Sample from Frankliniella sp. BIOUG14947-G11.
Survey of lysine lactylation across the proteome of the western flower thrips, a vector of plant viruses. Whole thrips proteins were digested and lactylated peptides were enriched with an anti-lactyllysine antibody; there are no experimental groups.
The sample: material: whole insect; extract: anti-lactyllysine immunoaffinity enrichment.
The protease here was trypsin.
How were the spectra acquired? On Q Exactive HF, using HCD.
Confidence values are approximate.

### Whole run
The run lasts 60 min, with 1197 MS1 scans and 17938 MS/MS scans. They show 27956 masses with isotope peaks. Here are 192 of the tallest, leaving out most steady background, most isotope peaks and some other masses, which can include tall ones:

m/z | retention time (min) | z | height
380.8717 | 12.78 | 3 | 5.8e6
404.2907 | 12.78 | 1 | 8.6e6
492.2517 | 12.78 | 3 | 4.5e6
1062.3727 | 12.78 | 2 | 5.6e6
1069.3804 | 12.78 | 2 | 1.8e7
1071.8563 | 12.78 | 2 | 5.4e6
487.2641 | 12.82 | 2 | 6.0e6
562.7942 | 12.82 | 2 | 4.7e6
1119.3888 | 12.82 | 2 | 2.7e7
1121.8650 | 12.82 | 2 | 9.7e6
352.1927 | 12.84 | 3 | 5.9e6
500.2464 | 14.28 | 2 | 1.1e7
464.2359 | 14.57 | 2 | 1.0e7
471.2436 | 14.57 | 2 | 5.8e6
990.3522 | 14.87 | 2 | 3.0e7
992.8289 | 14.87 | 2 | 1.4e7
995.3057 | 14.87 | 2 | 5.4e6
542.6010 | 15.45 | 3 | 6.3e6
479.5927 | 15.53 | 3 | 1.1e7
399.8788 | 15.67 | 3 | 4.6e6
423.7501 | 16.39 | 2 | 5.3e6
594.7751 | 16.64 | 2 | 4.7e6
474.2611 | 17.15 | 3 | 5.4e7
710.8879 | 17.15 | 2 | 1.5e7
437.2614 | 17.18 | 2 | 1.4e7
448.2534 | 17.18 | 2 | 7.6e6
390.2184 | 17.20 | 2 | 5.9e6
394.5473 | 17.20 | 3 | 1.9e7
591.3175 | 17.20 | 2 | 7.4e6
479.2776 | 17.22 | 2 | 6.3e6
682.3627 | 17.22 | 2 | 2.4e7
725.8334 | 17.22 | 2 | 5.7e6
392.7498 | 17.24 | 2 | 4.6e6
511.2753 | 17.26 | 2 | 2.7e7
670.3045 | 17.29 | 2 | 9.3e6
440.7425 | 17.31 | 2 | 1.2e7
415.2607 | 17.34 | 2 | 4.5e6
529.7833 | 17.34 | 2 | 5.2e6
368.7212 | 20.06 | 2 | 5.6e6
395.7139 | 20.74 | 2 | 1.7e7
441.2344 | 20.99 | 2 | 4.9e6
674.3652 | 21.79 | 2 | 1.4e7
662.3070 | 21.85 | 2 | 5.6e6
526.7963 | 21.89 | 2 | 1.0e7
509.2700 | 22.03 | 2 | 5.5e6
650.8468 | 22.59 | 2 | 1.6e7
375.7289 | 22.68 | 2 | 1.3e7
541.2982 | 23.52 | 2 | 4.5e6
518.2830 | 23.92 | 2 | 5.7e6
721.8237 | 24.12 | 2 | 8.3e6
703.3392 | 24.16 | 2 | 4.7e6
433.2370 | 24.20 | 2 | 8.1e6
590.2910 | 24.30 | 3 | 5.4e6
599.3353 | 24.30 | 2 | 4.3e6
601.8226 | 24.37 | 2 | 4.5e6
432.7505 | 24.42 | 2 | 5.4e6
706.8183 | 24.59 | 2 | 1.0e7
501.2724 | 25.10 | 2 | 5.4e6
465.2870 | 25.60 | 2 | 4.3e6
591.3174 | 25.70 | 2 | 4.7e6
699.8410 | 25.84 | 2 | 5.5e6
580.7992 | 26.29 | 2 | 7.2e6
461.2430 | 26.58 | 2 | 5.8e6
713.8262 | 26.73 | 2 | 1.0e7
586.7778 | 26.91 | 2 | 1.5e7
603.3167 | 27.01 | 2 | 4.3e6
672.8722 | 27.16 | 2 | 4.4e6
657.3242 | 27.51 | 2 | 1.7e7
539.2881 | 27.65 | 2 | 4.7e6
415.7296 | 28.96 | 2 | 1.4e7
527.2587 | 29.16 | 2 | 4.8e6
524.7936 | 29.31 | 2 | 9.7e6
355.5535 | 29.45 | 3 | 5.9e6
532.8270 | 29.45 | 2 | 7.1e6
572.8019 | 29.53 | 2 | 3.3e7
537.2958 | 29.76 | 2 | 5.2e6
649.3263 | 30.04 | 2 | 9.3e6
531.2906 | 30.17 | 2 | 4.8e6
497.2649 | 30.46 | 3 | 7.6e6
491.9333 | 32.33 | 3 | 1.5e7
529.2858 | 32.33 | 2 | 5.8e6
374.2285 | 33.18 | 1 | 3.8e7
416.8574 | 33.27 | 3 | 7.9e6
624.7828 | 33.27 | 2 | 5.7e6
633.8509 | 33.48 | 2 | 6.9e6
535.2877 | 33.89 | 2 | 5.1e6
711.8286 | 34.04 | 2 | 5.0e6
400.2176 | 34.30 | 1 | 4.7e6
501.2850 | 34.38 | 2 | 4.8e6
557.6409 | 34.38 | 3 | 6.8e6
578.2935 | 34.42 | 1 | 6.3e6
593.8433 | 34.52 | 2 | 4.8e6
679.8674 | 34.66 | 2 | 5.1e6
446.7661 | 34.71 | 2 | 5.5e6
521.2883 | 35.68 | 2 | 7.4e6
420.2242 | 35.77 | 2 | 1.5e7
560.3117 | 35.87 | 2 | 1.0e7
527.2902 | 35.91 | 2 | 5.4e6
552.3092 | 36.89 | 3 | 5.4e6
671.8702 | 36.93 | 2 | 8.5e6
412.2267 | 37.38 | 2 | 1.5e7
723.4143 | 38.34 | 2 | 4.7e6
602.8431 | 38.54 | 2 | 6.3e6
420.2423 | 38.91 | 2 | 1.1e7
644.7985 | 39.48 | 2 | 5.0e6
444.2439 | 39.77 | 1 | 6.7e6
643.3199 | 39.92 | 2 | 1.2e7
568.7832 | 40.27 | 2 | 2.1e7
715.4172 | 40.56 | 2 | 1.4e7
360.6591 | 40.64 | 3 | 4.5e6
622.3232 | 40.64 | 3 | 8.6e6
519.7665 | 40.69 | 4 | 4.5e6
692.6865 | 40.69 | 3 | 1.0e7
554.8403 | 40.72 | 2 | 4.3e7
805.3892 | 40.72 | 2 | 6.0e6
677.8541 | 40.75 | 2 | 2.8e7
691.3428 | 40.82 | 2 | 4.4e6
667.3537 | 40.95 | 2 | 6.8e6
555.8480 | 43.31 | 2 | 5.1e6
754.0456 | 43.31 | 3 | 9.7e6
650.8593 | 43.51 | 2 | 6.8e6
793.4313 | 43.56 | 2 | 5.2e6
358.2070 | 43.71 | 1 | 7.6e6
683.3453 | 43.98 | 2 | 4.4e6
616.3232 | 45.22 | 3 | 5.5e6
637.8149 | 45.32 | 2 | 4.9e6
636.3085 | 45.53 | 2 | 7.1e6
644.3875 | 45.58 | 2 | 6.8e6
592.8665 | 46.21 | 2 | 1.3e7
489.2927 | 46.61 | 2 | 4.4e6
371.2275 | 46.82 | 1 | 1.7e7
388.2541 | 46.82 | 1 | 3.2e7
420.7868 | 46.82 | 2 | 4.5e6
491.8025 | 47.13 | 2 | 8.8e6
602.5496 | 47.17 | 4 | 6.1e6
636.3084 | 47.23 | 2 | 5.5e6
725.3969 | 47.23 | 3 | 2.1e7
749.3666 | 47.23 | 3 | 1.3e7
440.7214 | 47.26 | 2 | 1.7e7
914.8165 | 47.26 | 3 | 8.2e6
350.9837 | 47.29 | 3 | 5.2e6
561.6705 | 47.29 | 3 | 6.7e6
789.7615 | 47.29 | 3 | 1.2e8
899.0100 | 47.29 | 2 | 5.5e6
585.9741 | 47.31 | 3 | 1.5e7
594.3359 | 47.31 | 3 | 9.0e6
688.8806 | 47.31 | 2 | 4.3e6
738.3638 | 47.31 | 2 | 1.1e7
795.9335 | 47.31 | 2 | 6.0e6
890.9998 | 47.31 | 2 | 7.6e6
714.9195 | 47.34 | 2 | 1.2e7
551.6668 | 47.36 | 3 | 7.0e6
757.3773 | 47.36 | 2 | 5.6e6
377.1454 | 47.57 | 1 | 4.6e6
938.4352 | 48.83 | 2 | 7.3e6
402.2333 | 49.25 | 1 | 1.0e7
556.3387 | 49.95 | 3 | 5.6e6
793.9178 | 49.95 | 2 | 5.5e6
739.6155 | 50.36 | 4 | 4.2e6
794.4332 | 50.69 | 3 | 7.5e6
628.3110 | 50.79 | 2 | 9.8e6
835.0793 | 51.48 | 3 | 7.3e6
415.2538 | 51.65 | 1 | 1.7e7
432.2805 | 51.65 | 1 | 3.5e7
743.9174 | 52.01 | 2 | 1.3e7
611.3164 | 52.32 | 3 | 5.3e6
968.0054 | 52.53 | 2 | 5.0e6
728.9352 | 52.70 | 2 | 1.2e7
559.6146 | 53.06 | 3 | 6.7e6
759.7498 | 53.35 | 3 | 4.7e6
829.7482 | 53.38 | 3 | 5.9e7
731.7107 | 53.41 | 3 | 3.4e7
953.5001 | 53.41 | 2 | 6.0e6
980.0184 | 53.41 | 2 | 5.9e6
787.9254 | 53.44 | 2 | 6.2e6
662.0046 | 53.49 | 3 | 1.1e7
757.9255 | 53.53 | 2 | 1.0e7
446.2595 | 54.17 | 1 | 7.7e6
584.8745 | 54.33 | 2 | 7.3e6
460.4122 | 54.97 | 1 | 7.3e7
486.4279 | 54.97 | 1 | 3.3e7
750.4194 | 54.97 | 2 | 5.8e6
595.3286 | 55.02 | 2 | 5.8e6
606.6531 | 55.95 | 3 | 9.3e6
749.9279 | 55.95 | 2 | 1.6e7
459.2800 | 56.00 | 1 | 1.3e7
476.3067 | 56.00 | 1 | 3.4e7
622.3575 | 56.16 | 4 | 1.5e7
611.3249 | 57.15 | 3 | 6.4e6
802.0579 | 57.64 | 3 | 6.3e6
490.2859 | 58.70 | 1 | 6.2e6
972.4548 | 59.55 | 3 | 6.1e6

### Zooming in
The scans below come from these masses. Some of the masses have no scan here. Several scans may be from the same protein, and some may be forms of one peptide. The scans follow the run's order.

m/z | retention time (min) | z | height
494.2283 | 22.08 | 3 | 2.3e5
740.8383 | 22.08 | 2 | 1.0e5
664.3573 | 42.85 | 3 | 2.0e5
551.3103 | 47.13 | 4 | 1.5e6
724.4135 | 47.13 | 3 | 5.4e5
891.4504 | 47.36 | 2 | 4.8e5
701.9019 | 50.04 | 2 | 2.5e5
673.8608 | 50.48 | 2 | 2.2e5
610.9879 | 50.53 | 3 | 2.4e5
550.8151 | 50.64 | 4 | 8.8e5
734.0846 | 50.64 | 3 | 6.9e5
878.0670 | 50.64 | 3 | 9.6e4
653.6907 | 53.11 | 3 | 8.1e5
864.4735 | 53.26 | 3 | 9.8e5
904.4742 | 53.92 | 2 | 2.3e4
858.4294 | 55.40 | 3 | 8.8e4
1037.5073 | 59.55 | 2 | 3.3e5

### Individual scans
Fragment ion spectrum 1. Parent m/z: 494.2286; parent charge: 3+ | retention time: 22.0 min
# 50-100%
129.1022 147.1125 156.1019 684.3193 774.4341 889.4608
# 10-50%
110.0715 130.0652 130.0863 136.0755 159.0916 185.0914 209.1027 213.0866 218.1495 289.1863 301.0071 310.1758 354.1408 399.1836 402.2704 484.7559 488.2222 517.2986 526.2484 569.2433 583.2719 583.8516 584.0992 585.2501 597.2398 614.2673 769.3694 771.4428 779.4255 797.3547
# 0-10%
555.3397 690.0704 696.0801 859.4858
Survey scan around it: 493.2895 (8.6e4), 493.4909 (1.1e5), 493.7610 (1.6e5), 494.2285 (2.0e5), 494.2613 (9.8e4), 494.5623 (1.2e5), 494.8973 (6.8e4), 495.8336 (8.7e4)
Putative IDs:
1) SEHGWK(lac)TGSEYK: 0.90
Protein: Vitellogenin-1 (LOC113202497, A0A6J1RUH2, Frankliniella occidentalis)
Ions assigned:
ion	m/z
y1+	147.1125
y2+	310.1758
y4+	526.2484
y5+	583.2719
y6+	684.3193
b3+	354.1408
b5+	597.2398
b6+	797.3547
b6++	399.1836
y1-H2O+	129.1022
y1-NH3+	130.0863
a5+	569.2433
parent-H2O+++	488.2222
immonium H	110.0715
immonium Y	136.0755
immonium W	159.0916

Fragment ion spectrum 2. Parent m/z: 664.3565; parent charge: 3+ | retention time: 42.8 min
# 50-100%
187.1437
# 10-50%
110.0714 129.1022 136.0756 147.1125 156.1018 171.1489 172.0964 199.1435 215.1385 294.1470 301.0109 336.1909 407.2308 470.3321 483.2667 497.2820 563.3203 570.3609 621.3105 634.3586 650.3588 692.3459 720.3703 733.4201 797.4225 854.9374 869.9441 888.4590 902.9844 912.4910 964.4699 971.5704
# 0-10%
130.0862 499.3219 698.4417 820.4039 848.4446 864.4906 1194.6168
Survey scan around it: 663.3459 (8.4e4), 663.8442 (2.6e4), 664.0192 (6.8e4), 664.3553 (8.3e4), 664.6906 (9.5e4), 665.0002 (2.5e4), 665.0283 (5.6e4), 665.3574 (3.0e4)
Putative IDs:
1) TLTALHQVSNQYAGVLM(ox)K selected as M+1: 0.90
Protein: Vitellogenin-1 (LOC113202497, A0A6J1RUH2, Frankliniella occidentalis)
Ions assigned:
ion	m/z
y1+	147.1125
y2+	294.1470
y3+	407.2308
y5+	563.3203
y6+	634.3586
y7+	797.4225
y16++	888.4590
b2+	215.1385
b8+	864.4906
y1-H2O+	129.1022
y1-NH3+	130.0862
y5-CH4SO+	499.3219
y6-CH4SO+	570.3609
y7-CH4SO+	733.4201
a2+	187.1437
immonium H	110.0714
immonium Y	136.0756

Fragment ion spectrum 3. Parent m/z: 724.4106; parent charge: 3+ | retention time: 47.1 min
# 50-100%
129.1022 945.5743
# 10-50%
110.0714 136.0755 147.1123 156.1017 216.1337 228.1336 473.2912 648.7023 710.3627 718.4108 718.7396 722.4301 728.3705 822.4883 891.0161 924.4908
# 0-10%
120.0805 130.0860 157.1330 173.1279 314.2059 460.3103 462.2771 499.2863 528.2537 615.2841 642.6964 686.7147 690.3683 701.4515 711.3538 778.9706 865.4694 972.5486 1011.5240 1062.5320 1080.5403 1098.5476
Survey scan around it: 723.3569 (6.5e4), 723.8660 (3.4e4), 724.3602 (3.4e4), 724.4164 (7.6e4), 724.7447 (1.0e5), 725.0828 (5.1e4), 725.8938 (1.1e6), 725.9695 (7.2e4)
Putative IDs:
1) LNYHSLPVSSKPFQIK(lac)LK: 0.80
Protein: a variant or close relative of Vitellogenin-1 (LOC113202497, A0A6J1RUH2, Frankliniella occidentalis), if the peptide is right
Ions assigned:
ion	m/z
y1+	147.1123
y3+	460.3103
y5+	701.4515
y7+	945.5743
y7++	473.2912
y12++	722.4301
y13++	778.9706
y14++	822.4883
y15++	891.0161
y16++	972.5486
y16+++	648.7023
y17+++	686.7147
b2+	228.1336
b4+	528.2537
b5+	615.2841
b6+	728.3705
b8+	924.4908
b9+	1011.5240
b10+	1098.5476
y1-H2O+	129.1022
y1-NH3+	130.0860
b6-H2O+	710.3627
b10-H2O+	1080.5403
parent-H2O+++	718.4108
parent-NH3+++	718.7396
internal-SK	216.1337
internal-IK(lac)	314.2059
internal-PVSSK	499.2863
immonium H	110.0714
immonium F	120.0805
immonium Y	136.0755

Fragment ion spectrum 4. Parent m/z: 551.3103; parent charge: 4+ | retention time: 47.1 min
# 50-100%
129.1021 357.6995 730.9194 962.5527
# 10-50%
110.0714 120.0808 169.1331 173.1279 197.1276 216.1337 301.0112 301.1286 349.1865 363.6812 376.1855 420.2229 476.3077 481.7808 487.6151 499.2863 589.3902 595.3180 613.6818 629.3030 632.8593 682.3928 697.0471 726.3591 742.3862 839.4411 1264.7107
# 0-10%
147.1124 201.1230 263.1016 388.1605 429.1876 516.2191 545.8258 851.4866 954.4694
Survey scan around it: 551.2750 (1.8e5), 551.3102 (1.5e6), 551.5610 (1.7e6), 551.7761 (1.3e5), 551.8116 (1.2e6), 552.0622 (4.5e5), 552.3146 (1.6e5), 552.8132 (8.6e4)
Putative IDs:
1) LSYHQLPVSSKPFEIK(hib)LK selected as M+2: 0.25
2) LSYHQLPVSSK(hib)PFEIKLK selected as M+2: 0.15
Protein: Vitellogenin-1 (LOC113202497, A0A6J1RUH2, Frankliniella occidentalis), if the peptide is right
Ions assigned (first sequence):
ion	m/z
y1+	147.1124
b2+	201.1230
b5+	629.3030
b6+	742.3862
b7+	839.4411
b7++	420.2229
y1-H2O+	129.1021
a2+	173.1279
immonium H	110.0714
immonium F	120.0808

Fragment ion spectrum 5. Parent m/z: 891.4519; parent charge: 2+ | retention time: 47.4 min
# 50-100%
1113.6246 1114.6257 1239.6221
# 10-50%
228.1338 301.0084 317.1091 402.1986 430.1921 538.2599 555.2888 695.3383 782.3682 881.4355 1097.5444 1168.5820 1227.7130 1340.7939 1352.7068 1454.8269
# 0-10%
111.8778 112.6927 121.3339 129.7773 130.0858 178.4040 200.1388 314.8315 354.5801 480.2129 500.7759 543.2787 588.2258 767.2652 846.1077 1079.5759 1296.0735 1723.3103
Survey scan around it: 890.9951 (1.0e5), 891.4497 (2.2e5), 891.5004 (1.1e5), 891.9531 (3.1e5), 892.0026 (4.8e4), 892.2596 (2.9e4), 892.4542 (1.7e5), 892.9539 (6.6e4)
Putative IDs:
1) SDNLLTAK(cm)VSNAEYAK: 0.35
Protein: a variant or close relative of Vitellogenin-1 (LOC113202497, A0A6J1RUH2, Frankliniella occidentalis), if the peptide is right
Ions assigned:
ion	m/z
y6+	695.3383
y7+	782.3682
y8+	881.4355
y11+	1239.6221
y12+	1352.7068
b3+	317.1091
b4+	430.1921
b5+	543.2787
y1-NH3+	130.0858
y2-H2O+	200.1388
a4+	402.1986

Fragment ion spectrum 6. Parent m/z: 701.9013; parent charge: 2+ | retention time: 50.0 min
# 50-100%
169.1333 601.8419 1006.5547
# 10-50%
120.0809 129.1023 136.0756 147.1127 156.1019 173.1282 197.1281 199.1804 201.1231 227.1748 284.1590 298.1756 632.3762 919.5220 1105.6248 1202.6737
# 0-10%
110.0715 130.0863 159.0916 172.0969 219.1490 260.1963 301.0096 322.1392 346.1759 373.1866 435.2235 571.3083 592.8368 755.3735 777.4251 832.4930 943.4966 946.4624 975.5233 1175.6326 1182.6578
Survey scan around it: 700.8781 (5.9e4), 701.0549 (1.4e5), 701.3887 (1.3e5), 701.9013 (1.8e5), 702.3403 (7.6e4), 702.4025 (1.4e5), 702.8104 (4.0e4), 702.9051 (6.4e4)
Putative IDs:
1) SLPVSSK(lac)PFQIK: 0.90
Protein: a variant or close relative of Vitellogenin-1 (LOC113202497, A0A6J1RUH2, Frankliniella occidentalis)
Ions assigned:
ion	m/z
y1+	147.1127
y2+	260.1963
y5+	632.3762
y6+	832.4930
y7+	919.5220
y8+	1006.5547
y9+	1105.6248
y10+	1202.6737
y10++	601.8419
b2+	201.1231
b3+	298.1756
b6+	571.3083
y1-H2O+	129.1023
y1-NH3+	130.0863
y10-H2O++	592.8368
a2+	173.1282
internal-PV-CO	169.1333
internal-PV	197.1281
internal-PVS	284.1590
internal-PFQ	373.1866
immonium F	120.0809

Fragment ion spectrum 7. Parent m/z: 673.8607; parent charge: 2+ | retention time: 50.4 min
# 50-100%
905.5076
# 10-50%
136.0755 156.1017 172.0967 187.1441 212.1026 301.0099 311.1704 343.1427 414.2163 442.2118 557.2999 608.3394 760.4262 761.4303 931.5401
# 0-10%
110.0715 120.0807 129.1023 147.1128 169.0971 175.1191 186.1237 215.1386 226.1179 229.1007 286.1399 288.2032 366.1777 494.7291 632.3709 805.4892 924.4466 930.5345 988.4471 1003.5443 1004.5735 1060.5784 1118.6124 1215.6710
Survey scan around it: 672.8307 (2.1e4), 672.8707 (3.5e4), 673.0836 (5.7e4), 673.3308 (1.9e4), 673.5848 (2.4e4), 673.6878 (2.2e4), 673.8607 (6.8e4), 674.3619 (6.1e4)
Putative IDs:
1) MPNVPTLNFK(cm)K: 0.70
Protein: a variant or close relative of Vitellogenin-1 (LOC113202497, A0A6J1RUH2, Frankliniella occidentalis), if the peptide is right
Ions assigned:
ion	m/z
y1+	147.1128
y7+	905.5076
y8+	1004.5735
y9+	1118.6124
y10+	1215.6710
y10++	608.3394
b2+	229.1007
b3+	343.1427
b4+	442.2118
y1-H2O+	129.1023
a4+	414.2163
internal-PNV	311.1704
immonium F	120.0807

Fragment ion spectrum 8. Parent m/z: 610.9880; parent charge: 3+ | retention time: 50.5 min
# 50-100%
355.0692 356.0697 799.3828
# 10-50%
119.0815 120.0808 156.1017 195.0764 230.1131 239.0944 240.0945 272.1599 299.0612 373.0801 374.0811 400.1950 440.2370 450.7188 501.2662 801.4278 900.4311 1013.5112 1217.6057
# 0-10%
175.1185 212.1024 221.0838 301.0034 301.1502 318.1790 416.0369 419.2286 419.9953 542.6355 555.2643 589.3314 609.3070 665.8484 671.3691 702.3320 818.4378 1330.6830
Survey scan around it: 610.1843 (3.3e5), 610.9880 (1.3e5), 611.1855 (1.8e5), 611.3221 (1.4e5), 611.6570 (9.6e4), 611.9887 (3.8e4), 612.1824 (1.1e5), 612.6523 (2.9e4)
Putative IDs:
1) TQAK(lac)IGFITPFDHQR: 0.90
Protein: a variant or close relative of Vitellogenin-1 (LOC113202497, A0A6J1RUH2, Frankliniella occidentalis)
Ions assigned:
ion	m/z
y1+	175.1185
y3+	440.2370
y4+	555.2643
y5+	702.3320
y6+	799.3828
y6++	400.1950
y7+	900.4311
y7++	450.7188
y8+	1013.5112
y10+	1217.6057
y10++	609.3070
y11+	1330.6830
y11++	665.8484
y13++	801.4278
b2+	230.1131
b3+	301.1502
b4+	501.2662
b6+	671.3691
b7+	818.4378
b2-H2O+	212.1024
internal-AK(lac)	272.1599
internal-IGF	318.1790
internal-GFIT	419.2286
immonium F	120.0808

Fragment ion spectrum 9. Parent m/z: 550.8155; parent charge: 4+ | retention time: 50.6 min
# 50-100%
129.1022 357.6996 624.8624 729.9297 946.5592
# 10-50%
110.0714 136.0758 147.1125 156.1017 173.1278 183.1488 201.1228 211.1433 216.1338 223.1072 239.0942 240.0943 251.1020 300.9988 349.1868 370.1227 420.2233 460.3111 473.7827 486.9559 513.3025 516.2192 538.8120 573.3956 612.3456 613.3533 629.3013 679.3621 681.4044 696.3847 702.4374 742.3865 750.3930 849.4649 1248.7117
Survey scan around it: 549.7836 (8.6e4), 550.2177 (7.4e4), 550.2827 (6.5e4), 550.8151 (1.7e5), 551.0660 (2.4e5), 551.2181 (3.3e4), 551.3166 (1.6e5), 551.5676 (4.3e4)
Putative IDs:
1) LSYHQLPISSKPFEIK(lac)LK: 0.85
Protein: a variant or close relative of Vitellogenin-1 (LOC113202497, A0A6J1RUH2, Frankliniella occidentalis)
Ions assigned:
ion	m/z
y1+	147.1125
y3+	460.3111
y4+	573.3956
y5+	702.4374
y7+	946.5592
y7++	473.7827
y10+	1248.7117
y10++	624.8624
y11++	681.4044
y12++	729.9297
y12+++	486.9559
y17+++	696.3847
b2+	201.1228
b5+	629.3013
b6+	742.3865
b7++	420.2233
y1-H2O+	129.1022
a2+	173.1278
internal-LP-CO	183.1488
internal-LP	211.1433
internal-SK	216.1338
internal-SY-CO	223.1072
internal-SY	251.1020
internal-PISSK	513.3025
internal-SYHQ	516.2192
immonium H	110.0714
immonium Y	136.0758

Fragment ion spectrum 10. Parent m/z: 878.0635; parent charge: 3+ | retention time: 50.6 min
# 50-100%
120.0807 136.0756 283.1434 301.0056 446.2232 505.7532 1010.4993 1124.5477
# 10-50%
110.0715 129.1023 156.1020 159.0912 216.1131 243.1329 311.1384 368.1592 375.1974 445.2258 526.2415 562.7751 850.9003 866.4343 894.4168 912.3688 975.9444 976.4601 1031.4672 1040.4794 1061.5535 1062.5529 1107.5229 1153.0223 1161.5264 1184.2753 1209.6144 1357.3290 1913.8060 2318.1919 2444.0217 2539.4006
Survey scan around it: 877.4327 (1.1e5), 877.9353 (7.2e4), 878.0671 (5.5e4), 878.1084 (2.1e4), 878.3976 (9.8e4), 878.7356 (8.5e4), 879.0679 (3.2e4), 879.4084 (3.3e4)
Putative IDs:
1) YFGWQYSSENFVNPK(lac)NSHNNK: 0.35
Protein: a variant or close relative of Vitellogenin-1 (LOC113202497, A0A6J1RUH2, Frankliniella occidentalis), if the peptide is right
Ions assigned:
ion	m/z
y3+	375.1974
y8+	1010.4993
y8++	505.7532
y9+	1124.5477
y9++	562.7751
y14++	850.9003
y15++	894.4168
y16++	975.9444
y19++	1161.5264
b2+	311.1384
b3+	368.1592
y1-H2O+	129.1023
y9-NH3+	1107.5229
y17-NH3++	1031.4672
y19-NH3++	1153.0223
a2+	283.1434
immonium H	110.0715
immonium F	120.0807
immonium Y	136.0756
immonium W	159.0912

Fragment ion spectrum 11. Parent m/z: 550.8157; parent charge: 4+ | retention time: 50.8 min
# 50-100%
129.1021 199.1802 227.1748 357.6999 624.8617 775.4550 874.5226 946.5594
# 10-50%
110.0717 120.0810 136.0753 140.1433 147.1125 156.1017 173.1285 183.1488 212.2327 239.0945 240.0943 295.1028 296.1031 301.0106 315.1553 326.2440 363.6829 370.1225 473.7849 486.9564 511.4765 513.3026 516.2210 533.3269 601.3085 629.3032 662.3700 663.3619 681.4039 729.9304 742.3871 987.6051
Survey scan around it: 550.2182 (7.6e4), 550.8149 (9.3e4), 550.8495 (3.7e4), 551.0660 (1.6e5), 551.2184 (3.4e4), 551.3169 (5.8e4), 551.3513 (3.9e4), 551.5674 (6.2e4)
Putative IDs:
1) LSYHQLPISSKPFEIK(lac)LK: 0.30
Protein: a variant or close relative of Vitellogenin-1 (LOC113202497, A0A6J1RUH2, Frankliniella occidentalis), if the peptide is right
Ions assigned:
ion	m/z
y1+	147.1125
y7+	946.5594
y7++	473.7849
y10++	624.8617
y11++	681.4039
y12++	729.9304
y12+++	486.9564
b5+	629.3032
b5++	315.1553
b6+	742.3871
y1-H2O+	129.1021
a2+	173.1285
a5+	601.3085
internal-PISSK	513.3026
internal-SYHQ	516.2210
immonium H	110.0717
immonium F	120.0810
immonium Y	136.0753

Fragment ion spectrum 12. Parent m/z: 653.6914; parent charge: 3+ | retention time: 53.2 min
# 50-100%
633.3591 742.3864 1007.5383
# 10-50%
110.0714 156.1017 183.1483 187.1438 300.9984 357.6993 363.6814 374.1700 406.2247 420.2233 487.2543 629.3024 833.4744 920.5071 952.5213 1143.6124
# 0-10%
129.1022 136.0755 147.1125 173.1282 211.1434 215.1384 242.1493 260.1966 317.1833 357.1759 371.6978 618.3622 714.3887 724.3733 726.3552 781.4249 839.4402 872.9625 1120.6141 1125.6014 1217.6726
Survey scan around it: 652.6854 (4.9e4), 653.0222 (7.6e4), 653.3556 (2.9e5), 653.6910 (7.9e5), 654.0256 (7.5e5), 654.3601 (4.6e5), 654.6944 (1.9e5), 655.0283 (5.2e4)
Relative to scan 9, this peptide measures about 241.18 Da lighter. The peaks in common include that scan's b5+, b6+, b7++ and y1+. Moved by the same mass: that scan's y10+ to 1007.5383 (y8+ here).
Putative IDs:
1) LSYHQLPISSK(lac)PFEIK: 0.90
Protein: a variant or close relative of Vitellogenin-1 (LOC113202497, A0A6J1RUH2, Frankliniella occidentalis)
Ions assigned:
ion	m/z
y1+	147.1125
y2+	260.1966
y5+	633.3591
y5++	317.1833
y6+	833.4744
y7+	920.5071
y8+	1007.5383
y9+	1120.6141
y10+	1217.6726
b5+	629.3024
b6+	742.3864
b6++	371.6978
b7+	839.4402
b7++	420.2233
b8+	952.5213
y1-H2O+	129.1022
b6-H2O+	724.3733
a2+	173.1282
a6+	714.3887
internal-LP-CO	183.1483
internal-LP	211.1434
internal-QL	242.1493
internal-PFE	374.1700
internal-PFEI	487.2543
immonium H	110.0714
immonium Y	136.0755

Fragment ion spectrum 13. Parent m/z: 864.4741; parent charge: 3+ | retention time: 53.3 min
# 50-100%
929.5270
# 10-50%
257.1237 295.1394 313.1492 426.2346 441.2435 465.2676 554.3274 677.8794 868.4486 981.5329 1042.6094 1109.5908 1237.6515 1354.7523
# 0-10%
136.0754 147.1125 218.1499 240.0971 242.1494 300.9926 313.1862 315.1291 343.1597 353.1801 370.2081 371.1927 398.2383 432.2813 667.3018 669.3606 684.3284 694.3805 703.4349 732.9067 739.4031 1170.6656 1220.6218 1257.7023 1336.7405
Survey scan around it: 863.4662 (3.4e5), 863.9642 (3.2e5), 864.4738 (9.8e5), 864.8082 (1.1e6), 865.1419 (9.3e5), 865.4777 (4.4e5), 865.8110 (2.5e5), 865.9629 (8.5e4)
Putative IDs:
1) IAQQIGQELQQPSQIPEK(lac)ATLAK: 0.90
Protein: a variant or close relative of Vitellogenin-1 (LOC113202497, A0A6J1RUH2, Frankliniella occidentalis)
Ions assigned:
ion	m/z
y1+	147.1125
y2+	218.1499
y4+	432.2813
y6+	703.4349
y8+	929.5270
y8++	465.2676
y9+	1042.6094
y10+	1170.6656
y11+	1257.7023
y12+	1354.7523
y12++	677.8794
b3+	313.1862
b4+	441.2435
b5+	554.3274
b7+	739.4031
b8+	868.4486
b9+	981.5329
b10+	1109.5908
b11+	1237.6515
y12-H2O+	1336.7405
y12-NH3++	669.3606
y13-H2O++	732.9067
b11-NH3+	1220.6218
internal-QI	242.1494
internal-QQ	257.1237
internal-QPS-H2O	295.1394
internal-QPS	313.1492
internal-GQE	315.1291
internal-QEL-H2O	353.1801
internal-QQI	370.2081
internal-QEL	371.1927
internal-PSQI	426.2346

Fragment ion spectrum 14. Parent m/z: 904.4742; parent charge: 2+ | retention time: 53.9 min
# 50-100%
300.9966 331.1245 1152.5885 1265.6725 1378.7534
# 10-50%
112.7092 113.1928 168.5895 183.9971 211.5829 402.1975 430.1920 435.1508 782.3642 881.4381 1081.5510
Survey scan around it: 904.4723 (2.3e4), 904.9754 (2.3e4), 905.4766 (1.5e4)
Putative IDs:
1) SENVLIAK(lac)VSNAEYAK: 0.40
Protein: Vitellogenin-1 (LOC113202497, A0A6J1RUH2, Frankliniella occidentalis), if the peptide is right
Ions assigned:
ion	m/z
y7+	782.3642
y8+	881.4381
y9+	1081.5510
y10+	1152.5885
y11+	1265.6725
y12+	1378.7534
b3+	331.1245
b4+	430.1920
a4+	402.1975

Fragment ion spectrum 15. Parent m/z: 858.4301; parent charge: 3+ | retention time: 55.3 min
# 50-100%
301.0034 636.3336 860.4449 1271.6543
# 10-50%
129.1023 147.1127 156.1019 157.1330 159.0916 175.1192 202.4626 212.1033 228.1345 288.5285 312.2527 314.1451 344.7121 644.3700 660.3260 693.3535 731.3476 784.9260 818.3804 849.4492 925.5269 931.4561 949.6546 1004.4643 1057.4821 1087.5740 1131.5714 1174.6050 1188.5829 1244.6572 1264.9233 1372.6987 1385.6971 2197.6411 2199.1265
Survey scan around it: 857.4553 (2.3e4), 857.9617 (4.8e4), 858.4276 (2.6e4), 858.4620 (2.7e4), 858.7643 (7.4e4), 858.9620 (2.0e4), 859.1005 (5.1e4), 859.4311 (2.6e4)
Putative IDs:
1) NAQQFAASWAINPSGAVK(lac)EQQQK: 0.75
Protein: a variant or close relative of Vitellogenin-1 (LOC113202497, A0A6J1RUH2, Frankliniella occidentalis), if the peptide is right
Ions assigned:
ion	m/z
y1+	147.1127
y5+	660.3260
y6+	860.4449
y9+	1087.5740
y10+	1174.6050
y11+	1271.6543
y11++	636.3336
y12+	1385.6971
y12++	693.3535
b3+	314.1451
b7+	731.3476
b8+	818.3804
b9+	1004.4643
b11+	1188.5829
y1-H2O+	129.1023
b10-H2O+	1057.4821
internal-NP	212.1033
internal-IN	228.1345
immonium W	159.0916

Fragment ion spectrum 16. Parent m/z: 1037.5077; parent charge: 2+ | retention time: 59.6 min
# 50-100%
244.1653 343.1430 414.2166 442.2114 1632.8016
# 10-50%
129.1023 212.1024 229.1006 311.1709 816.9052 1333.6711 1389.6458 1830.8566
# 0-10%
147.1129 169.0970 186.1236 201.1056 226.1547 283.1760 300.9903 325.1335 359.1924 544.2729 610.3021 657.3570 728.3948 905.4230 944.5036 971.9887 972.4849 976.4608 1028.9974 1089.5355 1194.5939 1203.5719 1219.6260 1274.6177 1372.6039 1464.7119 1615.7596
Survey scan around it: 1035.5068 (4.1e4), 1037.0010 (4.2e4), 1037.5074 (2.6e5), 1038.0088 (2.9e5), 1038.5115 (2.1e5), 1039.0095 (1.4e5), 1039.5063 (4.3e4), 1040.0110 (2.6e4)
Putative IDs:
1) MPNVPAM(ox)NFQK(lac)ALNADPK: 0.60
Protein: a variant or close relative of Vitellogenin-1 (LOC113202497, A0A6J1RUH2, Frankliniella occidentalis), if the peptide is right
Ions assigned:
ion	m/z
y1+	147.1129
y2+	244.1653
y3+	359.1924
y5+	544.2729
y6+	657.3570
y7+	728.3948
y12+	1464.7119
y14+	1632.8016
y14++	816.9052
y17++	971.9887
b2+	229.1006
b3+	343.1430
b4+	442.2114
b6+	610.3021
b16+	1830.8566
y1-H2O+	129.1023
y2-H2O+	226.1547
b3-H2O+	325.1335
a2+	201.1056
a4+	414.2166
parent-NH3++	1028.9974
internal-PA	169.0970
internal-PN	212.1024
internal-PNV	311.1709
y17++ 13C	972.4849

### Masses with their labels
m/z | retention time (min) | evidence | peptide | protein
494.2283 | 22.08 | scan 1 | SEHGWK(lac)TGSEYK | Vitellogenin-1 (A0A6J1RUH2)
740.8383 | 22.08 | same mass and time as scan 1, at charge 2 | SEHGWK(lac)TGSEYK | Vitellogenin-1 (A0A6J1RUH2)
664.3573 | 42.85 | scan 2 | TLTALHQVSNQYAGVLM(ox)K selected as M+1 | Vitellogenin-1 (A0A6J1RUH2)
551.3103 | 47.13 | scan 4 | LSYHQLPVSSKPFEIK(hib)LK selected as M+2 (only a guess) | Vitellogenin-1 (A0A6J1RUH2), if the peptide is right
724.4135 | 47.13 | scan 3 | LNYHSLPVSSKPFQIK(lac)LK (uncertain) | a variant or close relative of Vitellogenin-1 (A0A6J1RUH2), if the peptide is right
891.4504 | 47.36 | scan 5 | SDNLLTAK(cm)VSNAEYAK (only a guess) | a variant or close relative of Vitellogenin-1 (A0A6J1RUH2), if the peptide is right
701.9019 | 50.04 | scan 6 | SLPVSSK(lac)PFQIK | a variant or close relative of Vitellogenin-1 (A0A6J1RUH2)
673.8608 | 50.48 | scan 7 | MPNVPTLNFK(cm)K (uncertain) | a variant or close relative of Vitellogenin-1 (A0A6J1RUH2), if the peptide is right
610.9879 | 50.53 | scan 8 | TQAK(lac)IGFITPFDHQR | a variant or close relative of Vitellogenin-1 (A0A6J1RUH2)
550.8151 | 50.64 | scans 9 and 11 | LSYHQLPISSKPFEIK(lac)LK | a variant or close relative of Vitellogenin-1 (A0A6J1RUH2)
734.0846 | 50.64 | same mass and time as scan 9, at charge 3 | LSYHQLPISSKPFEIK(lac)LK | a variant or close relative of Vitellogenin-1 (A0A6J1RUH2)
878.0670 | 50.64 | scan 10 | YFGWQYSSENFVNPK(lac)NSHNNK (only a guess) | a variant or close relative of Vitellogenin-1 (A0A6J1RUH2), if the peptide is right
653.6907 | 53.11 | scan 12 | LSYHQLPISSK(lac)PFEIK | a variant or close relative of Vitellogenin-1 (A0A6J1RUH2)
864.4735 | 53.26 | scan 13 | IAQQIGQELQQPSQIPEK(lac)ATLAK | a variant or close relative of Vitellogenin-1 (A0A6J1RUH2)
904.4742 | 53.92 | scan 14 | SENVLIAK(lac)VSNAEYAK (only a guess) | Vitellogenin-1 (A0A6J1RUH2), if the peptide is right
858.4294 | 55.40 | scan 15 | NAQQFAASWAINPSGAVK(lac)EQQQK (uncertain) | a variant or close relative of Vitellogenin-1 (A0A6J1RUH2), if the peptide is right
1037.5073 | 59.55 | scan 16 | MPNVPAM(ox)NFQK(lac)ALNADPK (uncertain) | a variant or close relative of Vitellogenin-1 (A0A6J1RUH2), if the peptide is right

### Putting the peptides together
- Scans 1, 2, 6, 8, 9, 12 and 13: 7 peptides of Vitellogenin-1 (LOC113202497, A0A6J1RUH2, Frankliniella occidentalis) or of its close relatives. Scans 3, 4, 5, 7, 10, 11, 14, 15 and 16 may belong here too.